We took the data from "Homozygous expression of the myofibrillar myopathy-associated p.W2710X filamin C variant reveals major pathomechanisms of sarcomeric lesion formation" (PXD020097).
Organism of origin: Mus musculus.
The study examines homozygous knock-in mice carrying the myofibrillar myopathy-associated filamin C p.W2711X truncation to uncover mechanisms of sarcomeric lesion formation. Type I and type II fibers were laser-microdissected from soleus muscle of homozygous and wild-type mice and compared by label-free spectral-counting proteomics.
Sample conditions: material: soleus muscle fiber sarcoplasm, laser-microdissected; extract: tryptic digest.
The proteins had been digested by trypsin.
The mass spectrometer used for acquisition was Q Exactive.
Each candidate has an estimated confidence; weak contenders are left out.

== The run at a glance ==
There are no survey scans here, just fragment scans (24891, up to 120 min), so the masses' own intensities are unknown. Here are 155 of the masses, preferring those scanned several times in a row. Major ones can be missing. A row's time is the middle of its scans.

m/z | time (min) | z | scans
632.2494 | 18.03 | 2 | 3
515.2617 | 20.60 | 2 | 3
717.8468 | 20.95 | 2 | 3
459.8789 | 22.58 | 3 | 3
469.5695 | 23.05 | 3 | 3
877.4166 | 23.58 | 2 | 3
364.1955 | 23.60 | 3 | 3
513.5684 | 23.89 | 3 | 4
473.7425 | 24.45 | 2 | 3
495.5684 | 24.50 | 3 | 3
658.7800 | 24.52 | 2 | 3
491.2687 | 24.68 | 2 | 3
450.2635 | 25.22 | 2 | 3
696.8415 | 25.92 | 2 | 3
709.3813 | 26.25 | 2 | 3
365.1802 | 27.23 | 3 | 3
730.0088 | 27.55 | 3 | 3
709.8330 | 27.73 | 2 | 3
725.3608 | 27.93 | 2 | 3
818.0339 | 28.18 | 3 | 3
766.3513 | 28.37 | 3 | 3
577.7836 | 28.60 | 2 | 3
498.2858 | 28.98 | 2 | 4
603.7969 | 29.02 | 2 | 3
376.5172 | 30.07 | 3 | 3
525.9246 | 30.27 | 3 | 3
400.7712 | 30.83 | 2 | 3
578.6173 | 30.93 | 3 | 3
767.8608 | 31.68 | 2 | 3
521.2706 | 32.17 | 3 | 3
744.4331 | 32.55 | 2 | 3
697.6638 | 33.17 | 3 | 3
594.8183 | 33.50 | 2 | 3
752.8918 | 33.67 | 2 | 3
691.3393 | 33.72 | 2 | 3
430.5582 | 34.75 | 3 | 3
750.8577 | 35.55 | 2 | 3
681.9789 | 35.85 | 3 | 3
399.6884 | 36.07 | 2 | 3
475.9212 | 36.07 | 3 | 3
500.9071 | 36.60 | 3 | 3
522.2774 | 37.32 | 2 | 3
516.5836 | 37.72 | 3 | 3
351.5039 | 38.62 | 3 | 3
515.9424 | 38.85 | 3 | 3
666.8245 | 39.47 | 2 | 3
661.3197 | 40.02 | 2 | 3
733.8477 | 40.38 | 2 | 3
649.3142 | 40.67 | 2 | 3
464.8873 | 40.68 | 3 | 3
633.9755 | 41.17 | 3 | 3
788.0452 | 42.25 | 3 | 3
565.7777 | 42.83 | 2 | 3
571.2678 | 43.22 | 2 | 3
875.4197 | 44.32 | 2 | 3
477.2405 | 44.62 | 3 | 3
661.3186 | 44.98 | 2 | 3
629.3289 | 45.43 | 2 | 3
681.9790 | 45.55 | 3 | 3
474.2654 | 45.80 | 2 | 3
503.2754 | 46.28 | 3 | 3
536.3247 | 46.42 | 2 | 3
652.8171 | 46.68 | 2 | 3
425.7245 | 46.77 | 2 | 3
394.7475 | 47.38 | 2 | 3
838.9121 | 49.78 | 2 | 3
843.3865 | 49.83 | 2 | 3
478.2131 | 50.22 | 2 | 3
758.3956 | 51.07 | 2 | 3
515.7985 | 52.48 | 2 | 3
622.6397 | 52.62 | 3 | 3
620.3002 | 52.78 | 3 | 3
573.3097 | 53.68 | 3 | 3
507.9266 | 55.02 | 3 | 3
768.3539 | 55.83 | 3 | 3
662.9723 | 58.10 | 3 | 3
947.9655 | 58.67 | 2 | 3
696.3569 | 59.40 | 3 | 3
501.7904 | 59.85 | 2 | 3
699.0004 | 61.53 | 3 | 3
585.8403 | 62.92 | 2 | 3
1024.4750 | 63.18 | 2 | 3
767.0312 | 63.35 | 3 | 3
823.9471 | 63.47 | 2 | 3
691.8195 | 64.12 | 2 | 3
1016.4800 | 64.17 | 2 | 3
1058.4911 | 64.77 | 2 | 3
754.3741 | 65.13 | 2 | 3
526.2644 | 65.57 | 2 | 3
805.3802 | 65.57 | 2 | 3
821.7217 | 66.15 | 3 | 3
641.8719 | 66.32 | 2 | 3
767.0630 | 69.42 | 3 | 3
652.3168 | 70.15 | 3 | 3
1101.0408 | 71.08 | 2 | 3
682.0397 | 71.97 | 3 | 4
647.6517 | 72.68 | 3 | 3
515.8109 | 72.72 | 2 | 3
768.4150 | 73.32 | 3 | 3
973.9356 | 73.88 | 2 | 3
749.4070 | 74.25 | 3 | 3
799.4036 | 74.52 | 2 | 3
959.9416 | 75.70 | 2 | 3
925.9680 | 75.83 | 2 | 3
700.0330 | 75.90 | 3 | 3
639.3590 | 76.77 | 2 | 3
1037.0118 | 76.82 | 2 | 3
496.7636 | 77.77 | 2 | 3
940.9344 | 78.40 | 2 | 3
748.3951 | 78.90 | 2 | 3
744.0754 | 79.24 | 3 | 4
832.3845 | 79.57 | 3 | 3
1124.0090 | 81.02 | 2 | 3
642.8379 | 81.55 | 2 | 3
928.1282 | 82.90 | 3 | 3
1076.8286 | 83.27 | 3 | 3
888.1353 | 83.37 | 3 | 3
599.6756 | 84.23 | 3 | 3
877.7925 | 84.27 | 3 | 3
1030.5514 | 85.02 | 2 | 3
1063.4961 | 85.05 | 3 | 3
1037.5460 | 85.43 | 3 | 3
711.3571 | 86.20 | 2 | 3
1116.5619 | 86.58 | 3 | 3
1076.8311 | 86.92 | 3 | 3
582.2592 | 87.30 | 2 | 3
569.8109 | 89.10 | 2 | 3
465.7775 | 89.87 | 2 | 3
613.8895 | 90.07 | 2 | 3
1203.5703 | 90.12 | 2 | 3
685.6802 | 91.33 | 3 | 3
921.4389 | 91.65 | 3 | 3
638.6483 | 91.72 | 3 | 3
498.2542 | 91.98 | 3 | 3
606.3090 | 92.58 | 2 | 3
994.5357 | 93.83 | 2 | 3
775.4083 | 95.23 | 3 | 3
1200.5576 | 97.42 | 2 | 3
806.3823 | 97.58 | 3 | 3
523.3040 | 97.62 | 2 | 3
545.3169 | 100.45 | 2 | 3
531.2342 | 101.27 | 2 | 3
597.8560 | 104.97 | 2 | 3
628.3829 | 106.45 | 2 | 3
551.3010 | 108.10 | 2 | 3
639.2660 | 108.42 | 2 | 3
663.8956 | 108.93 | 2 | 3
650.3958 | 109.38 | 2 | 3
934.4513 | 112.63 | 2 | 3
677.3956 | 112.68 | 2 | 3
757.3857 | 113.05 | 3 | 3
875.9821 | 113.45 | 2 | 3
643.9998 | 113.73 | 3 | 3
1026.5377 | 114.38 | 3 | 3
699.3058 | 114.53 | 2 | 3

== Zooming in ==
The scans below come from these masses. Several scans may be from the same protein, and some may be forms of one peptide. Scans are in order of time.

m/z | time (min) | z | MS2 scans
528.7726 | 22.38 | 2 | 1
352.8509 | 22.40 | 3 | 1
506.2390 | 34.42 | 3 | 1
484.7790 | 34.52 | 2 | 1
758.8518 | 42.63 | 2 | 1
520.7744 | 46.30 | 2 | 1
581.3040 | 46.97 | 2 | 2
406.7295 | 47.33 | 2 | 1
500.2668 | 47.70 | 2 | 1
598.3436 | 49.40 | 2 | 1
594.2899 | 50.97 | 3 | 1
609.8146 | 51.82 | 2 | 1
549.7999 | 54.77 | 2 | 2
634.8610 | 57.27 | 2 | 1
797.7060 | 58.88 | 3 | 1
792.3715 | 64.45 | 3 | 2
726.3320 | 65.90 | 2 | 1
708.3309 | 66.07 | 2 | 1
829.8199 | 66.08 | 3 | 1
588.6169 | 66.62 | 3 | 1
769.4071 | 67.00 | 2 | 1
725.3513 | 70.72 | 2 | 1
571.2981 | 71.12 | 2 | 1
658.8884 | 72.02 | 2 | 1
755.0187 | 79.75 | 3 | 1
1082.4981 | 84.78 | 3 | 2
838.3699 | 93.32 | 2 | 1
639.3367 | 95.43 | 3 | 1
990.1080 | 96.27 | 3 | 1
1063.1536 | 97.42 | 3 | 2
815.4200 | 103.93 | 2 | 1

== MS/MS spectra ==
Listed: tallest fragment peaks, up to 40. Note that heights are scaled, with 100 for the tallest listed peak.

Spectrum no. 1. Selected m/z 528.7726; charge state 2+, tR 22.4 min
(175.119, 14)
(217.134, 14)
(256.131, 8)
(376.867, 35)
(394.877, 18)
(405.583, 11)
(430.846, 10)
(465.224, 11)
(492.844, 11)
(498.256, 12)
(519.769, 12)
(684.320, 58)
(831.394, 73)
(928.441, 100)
Matches:
  KPFGEHWR (confident, 99%)
Peak annotations: y(1) +R = 175.119, y(3) +HW = 498.256, y(5) +GE = 684.320, y(6) +F = 831.394, y(7) +P = 928.441, precursor-H2O^2+ = 519.769

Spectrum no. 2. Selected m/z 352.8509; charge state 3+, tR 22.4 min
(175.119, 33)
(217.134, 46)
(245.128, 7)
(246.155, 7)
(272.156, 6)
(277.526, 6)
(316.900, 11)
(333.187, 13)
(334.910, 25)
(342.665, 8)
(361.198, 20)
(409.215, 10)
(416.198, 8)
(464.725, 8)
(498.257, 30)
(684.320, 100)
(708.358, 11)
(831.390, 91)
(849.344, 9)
Same neutral mass as scan 1, at another charge and at about the same time. Shared peaks include that scan's y(1), y(3), y(5) and y(6).
Matches:
  KPFGEHWR (confident, 99%)
Peak annotations: y(1) +R = 175.119, y(2) +W = 361.198, y(3) +H = 498.257, y(5) +GE = 684.320, y(5)^2+ = 342.665, y(6) +F = 831.390, y(6)^2+ = 416.198, y(7)^2+ +P = 464.725, internal PF-CO = 217.134, internal PF = 245.128

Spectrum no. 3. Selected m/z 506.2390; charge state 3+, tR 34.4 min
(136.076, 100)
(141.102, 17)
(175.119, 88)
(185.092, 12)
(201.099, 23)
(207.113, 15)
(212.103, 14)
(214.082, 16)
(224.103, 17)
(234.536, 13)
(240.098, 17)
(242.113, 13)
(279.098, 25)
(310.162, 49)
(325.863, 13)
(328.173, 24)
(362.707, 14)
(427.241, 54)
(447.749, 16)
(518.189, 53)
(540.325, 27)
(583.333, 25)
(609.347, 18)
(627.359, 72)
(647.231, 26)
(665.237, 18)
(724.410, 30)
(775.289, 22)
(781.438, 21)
Matches:
  QEYDEAGPSIVH(ox)R (fairly confident, 90%)
Peak annotations: y(1) +R = 175.119, y(2) +H(ox) = 328.173, y(3) +V = 427.241, y(4) +I = 540.325, y(5) +S = 627.359, y(6) +P = 724.410, y(6)^2+ = 362.707, y(7) +G = 781.438, b(5) = 665.237, y(2)-H2O = 310.162, y(5)-H2O = 609.347, b(2)-H2O = 240.098, b(4)-H2O = 518.189, b(5)-H2O = 647.231, b(7)-H2O = 775.289, internal PS = 185.092, internal GPS-H2O = 224.103, internal GPS = 242.113, internal YD = 279.098, imm(Y) = 136.076

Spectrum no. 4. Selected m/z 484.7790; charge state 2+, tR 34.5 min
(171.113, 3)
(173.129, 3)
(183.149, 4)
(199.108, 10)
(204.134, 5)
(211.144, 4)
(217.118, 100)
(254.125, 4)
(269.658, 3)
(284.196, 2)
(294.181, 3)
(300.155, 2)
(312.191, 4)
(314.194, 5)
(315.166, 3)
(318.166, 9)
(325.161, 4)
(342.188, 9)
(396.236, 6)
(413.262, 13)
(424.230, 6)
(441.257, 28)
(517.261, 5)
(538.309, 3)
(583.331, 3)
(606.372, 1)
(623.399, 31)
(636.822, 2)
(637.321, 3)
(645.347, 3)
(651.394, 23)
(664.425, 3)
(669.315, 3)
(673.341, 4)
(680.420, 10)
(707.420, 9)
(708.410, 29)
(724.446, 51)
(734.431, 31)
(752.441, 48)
Matches:
  RNAVPITPT (confident, 99%)
Peak annotations: y(2) +PT = 217.118, y(3) +T = 318.166, b(3) +RNA = 342.188, b(4) +V = 441.257, b(5) +P = 538.309, b(5)^2+ = 269.658, b(6) +I = 651.394, b(7) +T = 752.441, y(2)-H2O = 199.108, y(3)-H2O = 300.155, b(2)-NH3 = 254.125, b(3)-NH3 = 325.161, b(4)-NH3 = 424.230, b(7)-H2O = 734.431, a(3) = 314.194, a(4) = 413.262, a(6) = 623.399, a(7) = 724.446, internal AV = 171.113, internal PI-CO = 183.149, internal PI = 211.144, internal PIT-H2O = 294.181, internal PIT = 312.191

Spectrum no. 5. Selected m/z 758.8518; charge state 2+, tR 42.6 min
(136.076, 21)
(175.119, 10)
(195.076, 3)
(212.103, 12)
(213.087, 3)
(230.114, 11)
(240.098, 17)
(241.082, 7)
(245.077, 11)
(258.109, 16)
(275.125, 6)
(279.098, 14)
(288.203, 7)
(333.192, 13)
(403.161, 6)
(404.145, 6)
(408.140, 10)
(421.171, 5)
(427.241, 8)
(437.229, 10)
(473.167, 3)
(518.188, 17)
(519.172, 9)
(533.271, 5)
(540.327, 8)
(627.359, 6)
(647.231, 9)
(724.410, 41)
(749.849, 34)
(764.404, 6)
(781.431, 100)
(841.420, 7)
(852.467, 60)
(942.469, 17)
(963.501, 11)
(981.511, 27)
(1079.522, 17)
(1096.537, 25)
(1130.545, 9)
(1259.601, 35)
The same neutral mass as scan 3, at another charge, but 8 min later. Shared peaks include that scan's y(1), y(3), y(4), y(5), y(6) and y(7).
Matches:
  QEYDEAGPSIVH(ox)R (leaning, 75%)
  none of these (doubtful, 25%)
Peak annotations: y(1) +R = 175.119, y(3) +VH(ox) = 427.241, y(4) +I = 540.327, y(5) +S = 627.359, y(6) +P = 724.410, y(7) +G = 781.431, y(8) +A = 852.467, y(9) +E = 981.511, y(10) +D = 1096.537, y(11) +Y = 1259.601, b(2) +QE = 258.109, b(3) +Y = 421.171, y(7)-NH3 = 764.404, y(9)-H2O = 963.501, b(2)-H2O = 240.098, b(2)-NH3 = 241.082, b(3)-H2O = 403.161, b(3)-NH3 = 404.145, b(4)-H2O = 518.188, b(4)-NH3 = 519.172, b(5)-H2O = 647.231, a(2) = 230.114, precursor-H2O^2+ = 749.849, internal DE = 245.077, internal YD = 279.098, internal EYD = 408.140, imm(Y) = 136.076

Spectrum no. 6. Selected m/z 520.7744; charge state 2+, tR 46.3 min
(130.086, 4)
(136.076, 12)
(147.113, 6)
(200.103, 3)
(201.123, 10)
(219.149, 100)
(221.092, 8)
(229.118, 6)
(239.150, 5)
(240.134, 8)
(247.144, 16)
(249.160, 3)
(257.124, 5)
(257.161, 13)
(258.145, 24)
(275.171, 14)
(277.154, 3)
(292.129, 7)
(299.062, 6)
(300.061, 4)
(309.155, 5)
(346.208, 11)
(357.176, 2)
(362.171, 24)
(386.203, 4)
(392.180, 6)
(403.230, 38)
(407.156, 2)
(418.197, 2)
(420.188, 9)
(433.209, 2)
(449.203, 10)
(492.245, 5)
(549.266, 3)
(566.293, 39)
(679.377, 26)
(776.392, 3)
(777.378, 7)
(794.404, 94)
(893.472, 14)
Matches:
  FVDLYGAQK (confident, 99%)
Peak annotations: y(1) +K = 147.113, y(2) +Q = 275.171, y(3) +A = 346.208, y(4) +G = 403.230, y(5) +Y = 566.293, y(6) +L = 679.377, y(7) +D = 794.404, y(8) +V = 893.472, b(2) +FV = 247.144, b(3) +D = 362.171, y(1)-NH3 = 130.086, y(2)-H2O = 257.161, y(2)-NH3 = 258.145, y(4)-NH3 = 386.203, y(5)-NH3 = 549.266, y(7)-H2O = 776.392, y(7)-NH3 = 777.378, a(2) = 219.149, internal AQ = 200.103, internal DL-CO = 201.123, internal YG = 221.092, internal DL = 229.118, internal LY-CO = 249.160, internal GAQ = 257.124, internal LY = 277.154, internal YGA = 292.129, internal DLY = 392.180, internal YGAQ = 420.188, internal DLYG = 449.203, imm(Y) = 136.076

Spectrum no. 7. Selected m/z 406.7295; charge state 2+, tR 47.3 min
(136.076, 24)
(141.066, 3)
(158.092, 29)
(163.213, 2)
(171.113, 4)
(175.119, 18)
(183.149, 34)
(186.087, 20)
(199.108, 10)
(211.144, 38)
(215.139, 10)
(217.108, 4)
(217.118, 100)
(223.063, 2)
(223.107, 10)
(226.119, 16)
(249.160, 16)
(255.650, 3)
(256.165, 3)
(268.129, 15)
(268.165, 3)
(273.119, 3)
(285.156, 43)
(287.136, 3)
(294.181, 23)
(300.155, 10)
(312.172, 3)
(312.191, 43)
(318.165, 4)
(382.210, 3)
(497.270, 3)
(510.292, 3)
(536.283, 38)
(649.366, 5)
Relative to scan 4, this peptide measures about 156.10 Da lighter. The peaks in common include that scan's y(2) and y(3). Moved by the same mass: that scan's b(3) to 186.087 (b(2) here), b(4) to 285.156 (b(3) here), b(5) to 382.210 (b(4) here).
Matches:
  NAVPITPT (confident, 99%)
Peak annotations: y(2) +PT = 217.118, y(3) +T = 318.165, b(2) +NA = 186.087, b(3) +V = 285.156, b(4) +P = 382.210, y(2)-H2O = 199.108, y(3)-H2O = 300.155, y(5)-H2O = 510.292, b(3)-NH3 = 268.129, a(2) = 158.092, internal AV = 171.113, internal PI-CO = 183.149, internal PI = 211.144, internal IT = 215.139, internal AVP = 268.165, internal PIT-H2O = 294.181, internal PIT = 312.191

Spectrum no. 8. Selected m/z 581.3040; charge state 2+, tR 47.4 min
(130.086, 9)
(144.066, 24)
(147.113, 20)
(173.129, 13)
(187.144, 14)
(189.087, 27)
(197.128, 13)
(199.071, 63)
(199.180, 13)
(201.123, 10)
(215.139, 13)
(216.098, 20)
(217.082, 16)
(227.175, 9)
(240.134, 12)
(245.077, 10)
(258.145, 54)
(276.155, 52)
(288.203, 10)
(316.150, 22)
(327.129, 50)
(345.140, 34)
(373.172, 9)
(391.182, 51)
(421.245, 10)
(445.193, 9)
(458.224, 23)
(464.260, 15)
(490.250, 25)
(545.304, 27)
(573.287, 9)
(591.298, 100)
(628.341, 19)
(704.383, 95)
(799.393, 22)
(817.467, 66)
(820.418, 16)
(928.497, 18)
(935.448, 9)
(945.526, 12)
Matches:
  DTQLITVDEK (confident, 99%)
Peak annotations: y(1) +K = 147.113, y(2) +E = 276.155, y(3) +D = 391.182, y(4) +V = 490.250, y(5) +T = 591.298, y(6) +I = 704.383, y(7) +L = 817.467, y(8) +Q = 945.526, b(2) +DT = 217.082, b(3) +Q = 345.140, b(4) +L = 458.224, y(1)-NH3 = 130.086, y(2)-H2O = 258.145, y(3)-H2O = 373.172, y(5)-H2O = 573.287, y(8)-NH3 = 928.497, y(8)-H2O^2+ = 464.260, b(2)-H2O = 199.071, b(3)-H2O = 327.129, a(2) = 189.087, internal TV-CO = 173.129, internal IT-CO = 187.144, internal IT-H2O = 197.128, internal LI-CO = 199.180, internal TV = 201.123, internal IT = 215.139, internal LI = 227.175, internal DE = 245.077, internal TVD = 316.150, internal TVDE = 445.193

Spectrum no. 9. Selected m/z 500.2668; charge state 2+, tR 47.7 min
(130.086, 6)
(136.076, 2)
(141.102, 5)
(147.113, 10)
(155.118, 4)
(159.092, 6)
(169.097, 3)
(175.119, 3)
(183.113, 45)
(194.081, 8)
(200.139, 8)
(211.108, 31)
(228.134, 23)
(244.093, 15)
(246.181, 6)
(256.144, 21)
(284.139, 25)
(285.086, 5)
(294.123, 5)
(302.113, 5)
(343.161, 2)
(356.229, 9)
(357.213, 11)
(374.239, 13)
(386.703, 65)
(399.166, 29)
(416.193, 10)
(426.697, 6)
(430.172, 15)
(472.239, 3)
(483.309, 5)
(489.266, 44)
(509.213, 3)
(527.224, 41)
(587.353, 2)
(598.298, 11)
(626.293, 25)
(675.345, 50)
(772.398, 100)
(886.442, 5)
Matches:
  LNPWDQVK (confident, 99%)
Peak annotations: y(1) +K = 147.113, y(2) +V = 246.181, y(3) +Q = 374.239, y(4) +D = 489.266, y(5) +W = 675.345, y(6) +P = 772.398, y(6)^2+ = 386.703, y(7) +N = 886.442, b(2) +LN = 228.134, b(5) +PWD = 626.293, y(1)-NH3 = 130.086, y(3)-H2O = 356.229, y(3)-NH3 = 357.213, y(4)-NH3 = 472.239, b(2)-NH3 = 211.108, a(2) = 200.139, a(5) = 598.298, internal DQ = 244.093, internal PW-CO = 256.144, internal PW = 284.139, internal WD = 302.113, internal DQV = 343.161, internal PWD = 399.166, internal WDQ = 430.172, internal PWDQ = 527.224, imm(W) = 159.092

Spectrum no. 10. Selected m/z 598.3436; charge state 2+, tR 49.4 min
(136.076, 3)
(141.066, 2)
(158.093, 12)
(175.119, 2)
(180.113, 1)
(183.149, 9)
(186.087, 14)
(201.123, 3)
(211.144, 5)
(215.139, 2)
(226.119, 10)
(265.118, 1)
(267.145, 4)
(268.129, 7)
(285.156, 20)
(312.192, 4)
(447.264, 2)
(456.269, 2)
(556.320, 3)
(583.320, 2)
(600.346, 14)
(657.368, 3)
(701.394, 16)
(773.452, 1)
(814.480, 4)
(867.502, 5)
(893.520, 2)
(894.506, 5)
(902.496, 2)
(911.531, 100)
Against scan 7, this peptide measures about 383.23 Da heavier. The peaks in common include scan 7's b(2) and b(3). Moved by the same mass: scan 7's y(2) to 600.346 (y(5) here), y(3) to 701.394 (y(6) here).
Matches:
  NAVPITPTLNR (confident, 99%)
Peak annotations: y(1) +R = 175.119, y(5) = 600.346, y(6) +T = 701.394, y(7) +I = 814.480, y(8) +P = 911.531, y(8)^2+ = 456.269, b(2) +NA = 186.087, b(3) +V = 285.156, y(5)-NH3 = 583.320, y(8)-H2O = 893.520, y(8)-NH3 = 894.506, y(8)-H2O^2+ = 447.264, b(3)-H2O = 267.145, b(3)-NH3 = 268.129, a(2) = 158.093, internal PI-CO = 183.149, internal PI = 211.144, internal IT = 215.139, internal PIT = 312.192

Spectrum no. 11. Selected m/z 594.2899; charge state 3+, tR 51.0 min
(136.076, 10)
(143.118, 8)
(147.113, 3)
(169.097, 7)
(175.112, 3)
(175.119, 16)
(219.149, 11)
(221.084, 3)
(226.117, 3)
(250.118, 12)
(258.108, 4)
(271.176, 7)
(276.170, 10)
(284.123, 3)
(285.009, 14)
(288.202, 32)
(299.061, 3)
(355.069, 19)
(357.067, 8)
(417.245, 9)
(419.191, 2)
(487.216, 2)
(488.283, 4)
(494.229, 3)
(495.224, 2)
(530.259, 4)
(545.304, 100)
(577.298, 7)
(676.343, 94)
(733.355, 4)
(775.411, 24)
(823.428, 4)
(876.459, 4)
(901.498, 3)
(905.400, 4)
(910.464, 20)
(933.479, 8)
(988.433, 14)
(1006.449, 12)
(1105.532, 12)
Matches:
  VFDK(fo)ESNGTVMGAELR (tentative, 50%)
  (fo)-VFDKESNGTVMGAELR (tentative, 40%)
  none of these (doubtful, 10%)
Positional isomers that this scan does not fully resolve.
Peak annotations (best match): y(1) +R = 175.119, y(2) +L = 288.202, y(3) +E = 417.245, y(4) +A = 488.283, y(5) +G = 545.304, y(6) +M = 676.343, y(7) +V = 775.411, y(8) +T = 876.459, y(9) +G = 933.479, b(8) = 905.400, b(9) +T = 1006.449, y(2)-NH3 = 271.176, b(9)-H2O = 988.433, a(2) = 219.149, internal GAE = 258.108, internal FDK(fo) = 419.191, internal K(fo)ESN = 487.216

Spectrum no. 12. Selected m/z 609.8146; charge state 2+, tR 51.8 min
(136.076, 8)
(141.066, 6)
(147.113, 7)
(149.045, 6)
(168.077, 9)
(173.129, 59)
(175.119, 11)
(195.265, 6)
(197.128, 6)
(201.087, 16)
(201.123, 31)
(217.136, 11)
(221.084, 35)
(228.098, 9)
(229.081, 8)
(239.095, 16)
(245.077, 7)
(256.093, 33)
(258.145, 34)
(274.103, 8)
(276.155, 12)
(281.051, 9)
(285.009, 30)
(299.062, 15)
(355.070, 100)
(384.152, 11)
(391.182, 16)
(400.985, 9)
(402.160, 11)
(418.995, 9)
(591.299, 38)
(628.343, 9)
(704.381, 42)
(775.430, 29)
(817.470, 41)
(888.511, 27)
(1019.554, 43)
Against scan 8, this peptide measures about 57.02 Da heavier. Recurring here: scan 8's y(1), y(2), y(3), y(5), y(6) and y(7). Shifted by that mass: scan 8's b(2) to 274.103, b(3) to 402.160.
Matches:
  (cam)-DTQLITVDEK (tentative, 55%)
  D(cam)TQLITVDEK (doubtful, 10%)
  none of these (doubtful, 35%)
Positional isomers that this scan does not fully resolve.
Peak annotations (best match): y(1) +K = 147.113, y(2) +E = 276.155, y(3) +D = 391.182, y(5) +TV = 591.299, y(6) +I = 704.381, y(7) +L = 817.470, b(2) +(cam)-DT = 274.103, b(3) +Q = 402.160, y(2)-H2O = 258.145, b(2)-H2O = 256.093, b(3)-H2O = 384.152

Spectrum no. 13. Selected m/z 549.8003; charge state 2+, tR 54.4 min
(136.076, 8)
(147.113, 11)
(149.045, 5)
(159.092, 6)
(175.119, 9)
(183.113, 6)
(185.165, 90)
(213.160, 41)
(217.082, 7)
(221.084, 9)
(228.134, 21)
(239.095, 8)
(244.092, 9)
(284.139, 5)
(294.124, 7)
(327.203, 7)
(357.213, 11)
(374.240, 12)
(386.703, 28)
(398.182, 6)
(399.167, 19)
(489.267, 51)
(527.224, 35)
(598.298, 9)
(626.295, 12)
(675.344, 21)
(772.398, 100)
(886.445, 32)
Against scan 9, this peptide measures about 99.07 Da heavier. Recurring here: that scan's y(1), y(3), y(4), y(5), y(6), y(6)^2+ and y(7). Shifted by that mass: that scan's b(2) to 327.203 (b(3) here).
Matches:
  VLNPWDQVK (confident, 99%)
Peak annotations: y(1) +K = 147.113, y(3) +QV = 374.240, y(4) +D = 489.267, y(5) +W = 675.344, y(6) +P = 772.398, y(6)^2+ = 386.703, y(7) +N = 886.445, b(2) +VL = 213.160, b(3) +N = 327.203, y(3)-NH3 = 357.213, a(2) = 185.165, internal LN = 228.134, internal DQ = 244.092, internal PW = 284.139, internal NPW = 398.182, internal PWD = 399.167, internal PWDQ = 527.224, internal PWDQV = 626.295, imm(W) = 159.092

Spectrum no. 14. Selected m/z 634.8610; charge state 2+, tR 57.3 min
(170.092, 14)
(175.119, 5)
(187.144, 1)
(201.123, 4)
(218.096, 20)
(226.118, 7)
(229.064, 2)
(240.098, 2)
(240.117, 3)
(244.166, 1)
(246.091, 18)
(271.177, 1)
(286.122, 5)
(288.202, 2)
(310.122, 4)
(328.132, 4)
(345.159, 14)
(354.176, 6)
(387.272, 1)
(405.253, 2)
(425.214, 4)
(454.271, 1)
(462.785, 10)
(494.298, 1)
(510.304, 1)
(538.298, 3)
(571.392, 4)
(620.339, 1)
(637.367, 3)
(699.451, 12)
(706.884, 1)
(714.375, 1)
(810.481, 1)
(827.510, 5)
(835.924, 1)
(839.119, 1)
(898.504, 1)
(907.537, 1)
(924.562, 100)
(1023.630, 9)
Matches:
  NMVPQQALVIR (confident, 99%)
Peak annotations: y(1) +R = 175.119, y(2) +I = 288.202, y(3) +V = 387.272, y(5) +AL = 571.392, y(6) +Q = 699.451, y(7) +Q = 827.510, y(8) +P = 924.562, y(8)^2+ = 462.785, y(9) +V = 1023.630, b(2) +NM = 246.091, b(3) +V = 345.159, y(2)-NH3 = 271.177, y(7)-NH3 = 810.481, y(8)-NH3 = 907.537, y(8)-NH3^2+ = 454.271, b(2)-NH3 = 229.064, b(3)-NH3 = 328.132, a(2) = 218.096, internal PQ = 226.118, internal PQQ = 354.176, internal PQQA = 425.214, internal PQQAL = 538.298, internal PQQALV = 637.367

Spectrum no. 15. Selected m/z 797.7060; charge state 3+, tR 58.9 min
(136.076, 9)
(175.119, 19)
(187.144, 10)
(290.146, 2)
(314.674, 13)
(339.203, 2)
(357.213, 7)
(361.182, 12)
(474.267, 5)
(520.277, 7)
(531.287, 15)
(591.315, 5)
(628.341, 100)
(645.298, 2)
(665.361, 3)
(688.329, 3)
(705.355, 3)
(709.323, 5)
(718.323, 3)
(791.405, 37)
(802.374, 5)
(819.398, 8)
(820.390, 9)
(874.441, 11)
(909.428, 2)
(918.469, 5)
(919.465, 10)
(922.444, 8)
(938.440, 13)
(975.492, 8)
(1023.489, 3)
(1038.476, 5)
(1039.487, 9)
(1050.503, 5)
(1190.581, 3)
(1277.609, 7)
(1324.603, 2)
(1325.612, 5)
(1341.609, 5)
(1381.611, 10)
Matches:
  KDLYANNVMSGGTTM(ox)YPGIADR as its M+1 isotope (tentative, 45%)
  KDLYANN(deam)VMSGGTTM(ox)YPGIADR (doubtful, 25%)
  none of these (doubtful, 30%)
Either deamidation, or the instrument picked a heavier isotope.
Peak annotations (best match): y(1) +R = 175.119, y(2) +D = 290.146, y(3) +A = 361.182, y(4) +I = 474.267, y(5) +G = 531.287, y(6) +P = 628.341, y(6)^2+ = 314.674, y(7) +Y = 791.405, y(8) +M(ox) = 938.440, y(9) +T = 1039.487, y(13) = 1341.609, b(3) +KDL = 357.213, b(4) +Y = 520.277, b(5) +A = 591.315, b(6) +N = 705.355, b(7) +N = 819.398, b(8) +V = 918.469, y(8)-CH4SO = 874.441, y(9)-CH4SO = 975.492, y(12)-CH4SO = 1190.581, y(13)-CH4SO = 1277.609, b(3)-H2O = 339.203, b(6)-NH3 = 688.329, b(7)-NH3 = 802.374, b(14)-NH3^2+ = 718.323, imm(Y) = 136.076, b(8) isotope = 919.465

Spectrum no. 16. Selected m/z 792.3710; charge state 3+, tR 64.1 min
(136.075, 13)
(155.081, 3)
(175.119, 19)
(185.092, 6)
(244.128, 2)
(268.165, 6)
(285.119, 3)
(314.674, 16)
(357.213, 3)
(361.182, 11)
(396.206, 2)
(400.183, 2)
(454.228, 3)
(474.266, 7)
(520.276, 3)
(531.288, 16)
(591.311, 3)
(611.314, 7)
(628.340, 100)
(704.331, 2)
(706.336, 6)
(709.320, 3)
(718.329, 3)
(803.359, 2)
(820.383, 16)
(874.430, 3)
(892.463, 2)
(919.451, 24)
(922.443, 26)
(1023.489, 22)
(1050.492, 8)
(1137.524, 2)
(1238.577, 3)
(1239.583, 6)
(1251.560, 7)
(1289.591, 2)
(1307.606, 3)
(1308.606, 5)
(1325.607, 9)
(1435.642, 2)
Matches:
  KDLYAN(deam)NVMSGGTTMYPGIADR (fairly confident, 85%)
  KDLYANN(deam)VMSGGTTMYPGIADR (doubtful, 10%)
Positional isomers that this scan does not fully resolve.
Peak annotations (best match): y(1) +R = 175.119, y(3) +AD = 361.182, y(4) +I = 474.266, y(5) +G = 531.288, y(6) +P = 628.340, y(6)^2+ = 314.674, y(7)^2+ +Y = 396.206, y(8) +M = 922.443, y(9) +T = 1023.489, y(12) +GGT = 1238.577, y(13) +S = 1325.607, b(2) +KD = 244.128, b(3) +L = 357.213, b(4) +Y = 520.276, b(5) +A = 591.311, b(6) +N(deam) = 706.336, b(7) +N = 820.383, b(8) +V = 919.451, b(9) +M = 1050.492, b(10) +S = 1137.524, b(12) +GG = 1251.560, y(6)-NH3 = 611.314, y(13)-H2O = 1307.606, b(7)-NH3 = 803.359, b(14)-H2O = 1435.642, b(14)-H2O^2+ = 718.329, internal PG = 155.081, internal PGI = 268.165, internal AN(deam)NV = 400.183, internal PGIAD = 454.228, imm(Y) = 136.075

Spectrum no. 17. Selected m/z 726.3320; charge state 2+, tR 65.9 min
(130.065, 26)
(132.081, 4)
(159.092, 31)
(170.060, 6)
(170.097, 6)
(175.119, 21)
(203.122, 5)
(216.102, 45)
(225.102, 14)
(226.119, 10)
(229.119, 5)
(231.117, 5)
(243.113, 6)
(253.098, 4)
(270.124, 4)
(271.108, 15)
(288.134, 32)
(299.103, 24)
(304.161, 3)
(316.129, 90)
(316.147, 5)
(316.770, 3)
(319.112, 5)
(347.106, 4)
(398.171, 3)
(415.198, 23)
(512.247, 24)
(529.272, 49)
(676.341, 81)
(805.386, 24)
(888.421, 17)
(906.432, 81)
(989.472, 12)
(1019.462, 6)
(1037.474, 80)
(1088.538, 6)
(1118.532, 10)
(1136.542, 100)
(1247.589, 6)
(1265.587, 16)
Matches:
  WEVMTEFPQER (confident, 99%)
Peak annotations: y(1) +R = 175.119, y(2) +E = 304.161, y(4) +PQ = 529.272, y(5) +F = 676.341, y(6) +E = 805.386, y(7) +T = 906.432, y(8) +M = 1037.474, y(9) +V = 1136.542, y(10) +E = 1265.587, b(2) +WE = 316.129, b(3) +V = 415.198, y(4)-NH3 = 512.247, y(7)-H2O = 888.421, y(8)-H2O = 1019.462, y(9)-H2O = 1118.532, a(2) = 288.134, internal VM-CO = 203.122, internal PQ = 226.119, internal EV = 229.119, internal VM = 231.117, imm(W) = 159.092

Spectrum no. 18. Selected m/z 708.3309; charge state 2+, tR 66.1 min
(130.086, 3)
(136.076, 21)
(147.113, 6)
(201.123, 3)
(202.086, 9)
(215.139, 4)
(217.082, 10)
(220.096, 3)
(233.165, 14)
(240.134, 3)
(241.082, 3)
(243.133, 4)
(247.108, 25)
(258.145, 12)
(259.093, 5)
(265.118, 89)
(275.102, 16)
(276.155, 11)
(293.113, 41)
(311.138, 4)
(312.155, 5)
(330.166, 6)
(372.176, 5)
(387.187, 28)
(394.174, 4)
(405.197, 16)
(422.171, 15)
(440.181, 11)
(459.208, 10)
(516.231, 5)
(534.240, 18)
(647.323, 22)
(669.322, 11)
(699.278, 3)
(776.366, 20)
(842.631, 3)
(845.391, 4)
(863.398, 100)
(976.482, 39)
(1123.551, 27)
Matches:
  EYFLSEIEEEK (confident, 99%)
Peak annotations: y(1) +K = 147.113, y(2) +E = 276.155, y(3) +E = 405.197, y(4) +E = 534.240, y(5) +I = 647.323, y(6) +E = 776.366, y(7) +S = 863.398, y(8) +L = 976.482, y(9) +F = 1123.551, b(2) +EY = 293.113, b(3) +F = 440.181, y(1)-NH3 = 130.086, y(2)-H2O = 258.145, y(3)-H2O = 387.187, y(4)-H2O = 516.231, y(7)-H2O = 845.391, b(2)-H2O = 275.102, b(3)-H2O = 422.171, a(2) = 265.118, internal LS = 201.123, internal EI-CO = 215.139, internal SE = 217.082, internal EE-H2O = 241.082, internal EI = 243.133, internal EE = 259.093, internal YF = 311.138, internal LSE-H2O = 312.155, internal LSE = 330.166, internal EIE = 372.176, internal SEIE = 459.208, imm(Y) = 136.076

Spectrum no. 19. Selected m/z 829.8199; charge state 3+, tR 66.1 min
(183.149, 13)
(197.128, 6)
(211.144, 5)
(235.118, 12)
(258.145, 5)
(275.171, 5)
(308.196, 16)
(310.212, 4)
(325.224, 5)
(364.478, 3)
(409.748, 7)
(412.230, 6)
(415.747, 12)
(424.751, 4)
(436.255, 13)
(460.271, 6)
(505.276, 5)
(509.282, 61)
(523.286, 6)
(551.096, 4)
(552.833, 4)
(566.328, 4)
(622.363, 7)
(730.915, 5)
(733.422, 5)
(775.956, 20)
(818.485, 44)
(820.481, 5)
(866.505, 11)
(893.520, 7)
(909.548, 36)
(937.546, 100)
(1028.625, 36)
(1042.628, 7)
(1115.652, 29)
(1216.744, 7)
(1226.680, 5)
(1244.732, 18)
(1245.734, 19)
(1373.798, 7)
Matches:
  RPIPISTTAPPIQSPLPVIPHQK (confident, 99%)
Peak annotations: y(2) +QK = 275.171, y(3) +H = 412.230, y(4) +P = 509.282, y(5) +I = 622.363, y(7) +PV = 818.485, y(7)^2+ = 409.748, y(9) +PL = 1028.625, y(10) +S = 1115.652, y(14)^2+ = 775.956, b(8) = 866.505, b(9) +A = 937.546, b(11)^2+ +PP = 566.328, b(12) +I = 1244.732, y(2)-NH3 = 258.145, y(11)-NH3 = 1226.680, b(8)-H2O^2+ = 424.751, b(9)-H2O^2+ = 460.271, a(9) = 909.548, a(12) = 1216.744, internal PI-CO = 183.149, internal PV = 197.128, internal PI = 211.144, internal PH = 235.118, internal PIP = 308.196, internal LPV = 310.212, internal PPIQ = 436.255, internal PPIQS = 523.286, b(12) isotope = 1245.734

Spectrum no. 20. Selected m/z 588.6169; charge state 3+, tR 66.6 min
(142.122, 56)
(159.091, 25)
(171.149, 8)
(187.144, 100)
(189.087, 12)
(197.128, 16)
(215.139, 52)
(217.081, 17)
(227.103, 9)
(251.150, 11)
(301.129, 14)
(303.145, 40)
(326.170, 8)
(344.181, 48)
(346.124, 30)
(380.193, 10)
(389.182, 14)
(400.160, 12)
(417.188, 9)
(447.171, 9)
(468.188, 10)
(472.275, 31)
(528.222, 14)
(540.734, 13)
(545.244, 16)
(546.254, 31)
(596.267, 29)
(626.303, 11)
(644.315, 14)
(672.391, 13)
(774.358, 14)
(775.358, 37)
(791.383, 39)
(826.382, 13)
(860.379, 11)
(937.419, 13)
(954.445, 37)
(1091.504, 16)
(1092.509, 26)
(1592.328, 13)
Matches:
  ITSEELHYFVQNHF (confident, 99%)
Peak annotations: y(2) +HF = 303.145, y(3) +N = 417.188, y(4) +Q = 545.244, y(5) +V = 644.315, y(6) +F = 791.383, y(7) +Y = 954.445, y(8) +H = 1091.504, y(8)^2+ = 546.254, y(12)^2+ = 775.358, b(2) +IT = 215.139, y(3)-NH3 = 400.160, y(4)-NH3 = 528.222, y(6)-NH3 = 774.358, y(7)-NH3 = 937.419, b(2)-H2O = 197.128, a(2) = 187.144, internal TS = 189.087, internal SE = 217.081, internal LH = 251.150, internal HY = 301.129, internal SEE = 346.124, internal ELH = 380.193, internal TSEE = 447.171

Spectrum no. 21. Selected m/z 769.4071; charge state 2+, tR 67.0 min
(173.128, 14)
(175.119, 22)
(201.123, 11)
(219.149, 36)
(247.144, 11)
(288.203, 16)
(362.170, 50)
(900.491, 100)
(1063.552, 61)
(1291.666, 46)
Matches:
  FVDLYGAQK(fo)VVDR (doubtful, 35%)
  none of these (leaning, 65%)
Peak annotations: y(1) +R = 175.119, y(8) = 900.491, y(9) +Y = 1063.552, y(11) +DL = 1291.666, b(2) +FV = 247.144, b(3) +D = 362.170, a(2) = 219.149

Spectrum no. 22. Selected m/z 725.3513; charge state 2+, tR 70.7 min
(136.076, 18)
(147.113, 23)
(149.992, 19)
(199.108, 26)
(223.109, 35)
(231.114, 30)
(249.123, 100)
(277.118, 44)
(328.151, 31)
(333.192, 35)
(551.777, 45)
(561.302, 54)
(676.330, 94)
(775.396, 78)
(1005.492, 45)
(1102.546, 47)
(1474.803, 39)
Matches:
  EFAPTEVN(deam)DIWK (confident, 99%)
Peak annotations: y(1) +K = 147.113, y(2) +W = 333.192, y(4) +DI = 561.302, y(5) +N(deam) = 676.330, y(6) +V = 775.396, y(8) +TE = 1005.492, y(9) +P = 1102.546, y(9)^2+ = 551.777, b(2) +EF = 277.118, a(2) = 249.123, internal PT = 199.108, internal PTE = 328.151

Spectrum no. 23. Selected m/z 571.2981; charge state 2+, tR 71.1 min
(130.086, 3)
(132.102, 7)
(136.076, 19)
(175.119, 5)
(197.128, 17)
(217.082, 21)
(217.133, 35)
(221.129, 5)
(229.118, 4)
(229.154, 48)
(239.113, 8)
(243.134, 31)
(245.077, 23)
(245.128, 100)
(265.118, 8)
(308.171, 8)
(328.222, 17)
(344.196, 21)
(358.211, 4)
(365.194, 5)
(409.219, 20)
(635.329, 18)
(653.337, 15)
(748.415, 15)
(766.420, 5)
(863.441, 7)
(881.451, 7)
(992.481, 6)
Matches:
  LGHTPFLDEL (confident, 99%)
Peak annotations: y(1) +L = 132.102, b(3) +LGH = 308.171, b(4) +T = 409.219, b(6) +PF = 653.337, b(7) +L = 766.420, b(8) +D = 881.451, y(2)-H2O = 243.134, b(6)-H2O = 635.329, b(7)-H2O = 748.415, b(8)-H2O = 863.441, b(9)-H2O = 992.481, internal PFL = 358.211

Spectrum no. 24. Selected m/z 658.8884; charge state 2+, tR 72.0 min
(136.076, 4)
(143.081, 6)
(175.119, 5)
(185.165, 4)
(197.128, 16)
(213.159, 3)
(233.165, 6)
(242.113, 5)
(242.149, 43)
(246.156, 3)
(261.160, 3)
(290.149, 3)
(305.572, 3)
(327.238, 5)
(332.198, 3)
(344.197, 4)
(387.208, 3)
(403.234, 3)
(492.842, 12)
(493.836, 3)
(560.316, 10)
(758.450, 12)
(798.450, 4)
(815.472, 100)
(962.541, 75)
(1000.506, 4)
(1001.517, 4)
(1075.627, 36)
Matches:
  AAVLFGVVNTVAR (confident, 99%)
Peak annotations: y(1) +R = 175.119, y(2) +A = 246.156, y(5) +NTV = 560.316, y(7) +VV = 758.450, y(8) +G = 815.472, y(9) +F = 962.541, y(10) +L = 1075.627, b(2) +AA = 143.081, b(3) +V = 242.149, y(8)-NH3 = 798.450, internal VL-CO = 185.165, internal VL = 213.159, internal LF-CO = 233.165, internal LF = 261.160, internal FGVV = 403.234

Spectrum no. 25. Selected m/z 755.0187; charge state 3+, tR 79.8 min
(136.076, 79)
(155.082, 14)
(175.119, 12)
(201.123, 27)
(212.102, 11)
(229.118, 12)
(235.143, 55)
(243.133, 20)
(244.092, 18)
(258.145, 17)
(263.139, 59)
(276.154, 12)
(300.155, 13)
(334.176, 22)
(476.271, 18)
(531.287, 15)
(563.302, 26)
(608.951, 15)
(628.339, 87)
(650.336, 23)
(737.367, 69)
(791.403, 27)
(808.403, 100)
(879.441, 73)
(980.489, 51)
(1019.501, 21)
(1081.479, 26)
Matches:
  YVALDFENEMATAASSSSLEK (confident, 99%)
Peak annotations: y(2) +EK = 276.154, y(4) +SL = 476.271, y(5) +S = 563.302, y(6) +S = 650.336, y(7) +S = 737.367, y(8) +A = 808.403, y(9) +A = 879.441, y(10) +T = 980.489, b(2) +YV = 263.139, b(3) +A = 334.176, b(9) = 1081.479, y(2)-H2O = 258.145, a(2) = 235.143, internal SL = 201.123, internal LD = 229.118, internal LE = 243.133, internal EN = 244.092, internal ALD = 300.155, imm(Y) = 136.076

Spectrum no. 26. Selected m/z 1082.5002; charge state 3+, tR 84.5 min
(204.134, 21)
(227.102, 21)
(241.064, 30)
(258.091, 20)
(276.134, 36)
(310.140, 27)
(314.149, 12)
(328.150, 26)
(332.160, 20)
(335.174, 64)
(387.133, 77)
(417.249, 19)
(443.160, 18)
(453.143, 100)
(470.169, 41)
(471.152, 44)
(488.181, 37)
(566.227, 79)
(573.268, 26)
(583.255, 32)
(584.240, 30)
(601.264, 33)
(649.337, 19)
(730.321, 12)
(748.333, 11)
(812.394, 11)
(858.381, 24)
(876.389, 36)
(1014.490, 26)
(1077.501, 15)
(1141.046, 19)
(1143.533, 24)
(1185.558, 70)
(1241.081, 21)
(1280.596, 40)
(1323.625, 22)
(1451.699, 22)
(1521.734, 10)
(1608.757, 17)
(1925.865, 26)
Matches:
  C(cam)PETLFQPSFIGMESAGIHETTYNSIMK(cam) (tentative, 55%)
  C(cam)PETLFQPSFIGMESAGIHETTYNSIM(cam)K (doubtful, 20%)
  none of these (doubtful, 25%)
Positional isomers that this scan does not fully resolve.
Peak annotations (best match): y(1) +K(cam) = 204.134, y(2) +M = 335.174, y(5) +NSI = 649.337, y(6) +Y = 812.394, y(8) +TT = 1014.490, y(9) +E = 1143.533, y(10) +H = 1280.596, y(13) +AGI = 1521.734, y(14) +S = 1608.757, y(17) +GME = 1925.865, y(21)^2+ = 1185.558, b(2) +C(cam)P = 258.091, b(3) +E = 387.133, b(4) +T = 488.181, b(5) +L = 601.264, b(6) +F = 748.333, b(7) +Q = 876.389, y(22)-NH3^2+ = 1241.081, b(4)-H2O = 470.169, b(5)-H2O = 583.255, b(6)-H2O = 730.321, b(7)-H2O = 858.381, a(5) = 573.268, internal PE = 227.102, internal FQ = 276.134, internal PET-H2O = 310.140, internal PSF-H2O = 314.149, internal PET = 328.150, internal PSF = 332.160

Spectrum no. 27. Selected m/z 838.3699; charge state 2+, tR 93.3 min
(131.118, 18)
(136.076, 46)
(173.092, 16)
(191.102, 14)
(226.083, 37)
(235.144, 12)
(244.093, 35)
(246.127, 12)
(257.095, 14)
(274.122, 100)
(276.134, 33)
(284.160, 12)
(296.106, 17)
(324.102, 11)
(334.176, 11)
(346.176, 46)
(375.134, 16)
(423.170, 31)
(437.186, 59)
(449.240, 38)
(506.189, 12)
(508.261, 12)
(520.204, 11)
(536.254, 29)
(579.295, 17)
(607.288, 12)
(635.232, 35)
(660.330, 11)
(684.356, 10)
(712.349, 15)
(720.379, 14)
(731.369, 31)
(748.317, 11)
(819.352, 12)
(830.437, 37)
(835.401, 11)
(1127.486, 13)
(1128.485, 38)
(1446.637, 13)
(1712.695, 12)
Matches:
  LC(cam)YVALDFENEMAT (confident, 99%)
Peak annotations: y(2) +AT = 191.102, b(2) +LC(cam) = 274.122, b(3) +Y = 437.186, b(4) +V = 536.254, b(5) +A = 607.288, b(6) +L = 720.379, b(7) +D = 835.401, y(2)-H2O = 173.092, a(2) = 246.127, a(4) = 508.261, a(5) = 579.295, internal YVA = 334.176, internal NEM = 375.134, internal C(cam)YV = 423.170, internal DFEN = 506.189, internal FENE = 520.204, imm(Y) = 136.076

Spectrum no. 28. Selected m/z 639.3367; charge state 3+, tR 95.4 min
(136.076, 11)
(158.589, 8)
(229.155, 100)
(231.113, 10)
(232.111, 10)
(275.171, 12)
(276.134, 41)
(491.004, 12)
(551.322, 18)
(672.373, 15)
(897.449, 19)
Matches:
  FQIPSVFTVC(cam)VSYLQK (fairly confident, 90%)
Peak annotations: y(2) +QK = 275.171, y(4) +YL = 551.322, y(7) +C(cam)VS = 897.449, b(2) +FQ = 276.134, b(6) = 672.373, imm(Y) = 136.076

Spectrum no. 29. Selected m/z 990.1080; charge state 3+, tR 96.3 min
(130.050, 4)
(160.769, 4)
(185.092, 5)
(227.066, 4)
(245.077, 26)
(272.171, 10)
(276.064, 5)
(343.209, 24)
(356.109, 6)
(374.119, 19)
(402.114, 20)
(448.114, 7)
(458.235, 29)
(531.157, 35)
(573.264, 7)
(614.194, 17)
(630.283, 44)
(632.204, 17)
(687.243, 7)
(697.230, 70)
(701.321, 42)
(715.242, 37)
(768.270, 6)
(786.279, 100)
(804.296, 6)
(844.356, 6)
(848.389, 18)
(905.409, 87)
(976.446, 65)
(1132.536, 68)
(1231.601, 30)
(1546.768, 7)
Matches:
  C(cam)DDEGTTALVC(cam)DNGSGLVKAGFAGDDAPR (fairly confident, 90%)
Peak annotations: y(2) +PR = 272.171, y(3) +A = 343.209, y(4) +D = 458.235, y(5) +D = 573.264, y(6) +G = 630.283, y(7) +A = 701.321, y(8) +F = 848.389, y(9) +G = 905.409, y(10) +A = 976.446, b(2) +C(cam)D = 276.064

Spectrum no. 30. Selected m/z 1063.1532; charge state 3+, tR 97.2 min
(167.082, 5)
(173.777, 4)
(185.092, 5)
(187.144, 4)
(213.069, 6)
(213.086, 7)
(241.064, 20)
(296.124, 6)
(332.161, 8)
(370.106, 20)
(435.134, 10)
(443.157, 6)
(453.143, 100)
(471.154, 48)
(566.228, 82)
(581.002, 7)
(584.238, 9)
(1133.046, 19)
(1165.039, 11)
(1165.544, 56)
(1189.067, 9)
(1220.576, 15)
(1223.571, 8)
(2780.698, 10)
Matches:
  C(pyrocam)PETLFQPSFIGM(ox)ESAGIHETTYNSIMK (doubtful, 25%)
  C(pyrocam)PETLFQP(ox)SFIGMESAGIHETTYNSIMK (doubtful, 10%)
  none of these (leaning, 65%)
Positional isomers that this scan does not fully resolve.
Peak annotations (best match): y(10) = 1223.571, y(21)^2+ = 1165.039, b(2) +C(pyrocam)P = 241.064, b(3) +E = 370.106, b(4) +T = 471.154, b(5) +L = 584.238, y(21)-CH4SO^2+ = 1133.046, b(4)-H2O = 453.143, b(5)-H2O = 566.228, a(2) = 213.069, a(4) = 443.157, internal PS-H2O = 167.082, internal PS = 185.092, internal PSF = 332.161

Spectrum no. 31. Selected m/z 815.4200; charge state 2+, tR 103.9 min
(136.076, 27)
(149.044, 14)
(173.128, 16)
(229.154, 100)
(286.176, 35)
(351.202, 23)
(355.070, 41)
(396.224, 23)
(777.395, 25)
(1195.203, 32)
Matches:
  FPQYLQYLYQGPI (fairly confident, 90%)
Peak annotations: y(2) +PI = 229.154, y(3) +G = 286.176, b(6) = 777.395, y(4)-H2O = 396.224, imm(Y) = 136.076

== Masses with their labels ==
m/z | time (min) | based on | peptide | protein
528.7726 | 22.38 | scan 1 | KPFGEHWR | Sdha
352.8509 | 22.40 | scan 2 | KPFGEHWR | Sdha
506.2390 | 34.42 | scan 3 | QEYDEAGPSIVH(ox)R | Acta1 (or a close relative)
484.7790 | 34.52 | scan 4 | RNAVPITPT | CSN1S2 of Bos taurus, a contaminant
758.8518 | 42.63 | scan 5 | QEYDEAGPSIVH(ox)R (uncertain) | Acta1 (or a close relative), if the peptide is right
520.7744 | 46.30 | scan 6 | FVDLYGAQK | Hadha
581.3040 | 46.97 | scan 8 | DTQLITVDEK | Ndufs4
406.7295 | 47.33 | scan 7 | NAVPITPT | CSN1S2 of Bos taurus, a contaminant
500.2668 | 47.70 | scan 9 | LNPWDQVK | CSN1S2 of Bos taurus, a contaminant
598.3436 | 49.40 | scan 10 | NAVPITPTLNR | CSN1S2 of Bos taurus, a contaminant
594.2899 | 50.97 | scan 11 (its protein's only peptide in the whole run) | VFDK(fo)ESNGTVMGAELR (site uncertain) | Myl4 (rests on one peptide)
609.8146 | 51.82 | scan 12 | (cam)-DTQLITVDEK (uncertain) | Ndufs4, if the peptide is right
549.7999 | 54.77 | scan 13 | VLNPWDQVK | CSN1S2 of Bos taurus, a contaminant
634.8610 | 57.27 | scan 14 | NMVPQQALVIR | Atp1a2 (or a close relative)
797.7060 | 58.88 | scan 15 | KDLYANNVMSGGTTM(ox)YPGIADR as its M+1 isotope (only a guess) | Acta1, if the peptide is right
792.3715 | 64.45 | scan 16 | KDLYAN(deam)NVMSGGTTMYPGIADR (site uncertain) | Acta1
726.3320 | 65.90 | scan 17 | WEVMTEFPQER | Klhl41
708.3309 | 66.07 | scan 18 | EYFLSEIEEEK | Klhl41
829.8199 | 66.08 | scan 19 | RPIPISTTAPPIQSPLPVIPHQK | Ldb3
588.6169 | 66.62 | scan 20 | ITSEELHYFVQNHF | Uqcrc2
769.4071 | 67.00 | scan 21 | FVDLYGAQK(fo)VVDR (only a guess) | Hadha, if the peptide is right
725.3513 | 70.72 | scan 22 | EFAPTEVN(deam)DIWK | Klhl41
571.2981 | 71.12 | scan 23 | LGHTPFLDEL | Uqcrc2
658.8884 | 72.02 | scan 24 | AAVLFGVVNTVAR | Hhatl
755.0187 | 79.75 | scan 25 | YVALDFENEMATAASSSSLEK | Acta1 (or a close relative)
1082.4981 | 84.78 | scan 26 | C(cam)PETLFQPSFIGMESAGIHETTYNSIMK(cam) (uncertain) | Acta1 (or a close relative), if the peptide is right
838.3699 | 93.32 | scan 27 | LC(cam)YVALDFENEMAT | Acta1 (or a close relative)
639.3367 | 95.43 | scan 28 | FQIPSVFTVC(cam)VSYLQK | Klhl41
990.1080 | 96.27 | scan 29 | C(cam)DDEGTTALVC(cam)DNGSGLVKAGFAGDDAPR | a variant or close relative of Acta1
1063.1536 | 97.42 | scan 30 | C(pyrocam)PETLFQPSFIGM(ox)ESAGIHETTYNSIMK (only a guess) | Acta1 (or a close relative), if the peptide is right
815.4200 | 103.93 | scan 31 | FPQYLQYLYQGPI | CSN1S2 of Bos taurus, a contaminant

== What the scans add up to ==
- Scans 3, 16, 25, 27 and 29: 5 peptides of Actin, alpha skeletal muscle (Acta1, P68134) or of its close relatives. Scans 5, 15, 26 and 30 may belong here too.
- Scans 4, 7, 9, 10, 13 and 31: 6 peptides of Alpha-S2-casein (CSN1S2, P02663, Bos taurus), a common contaminant. These scans cover residues 107-140 of its 222 residues.
- Scans 17, 18, 22 and 28: 4 peptides of Kelch-like protein 41 (Klhl41, A2AUC9). These scans cover residues 60-70, 113-128, 522-532 and 559-570 of its 606 residues.
- Scans 20 and 23: 2 peptides of Cytochrome b-c1 complex subunit 2, mitochondrial (Uqcrc2, Q9DB77). These scans cover residues 200-213 and 444-453 of its 453 residues.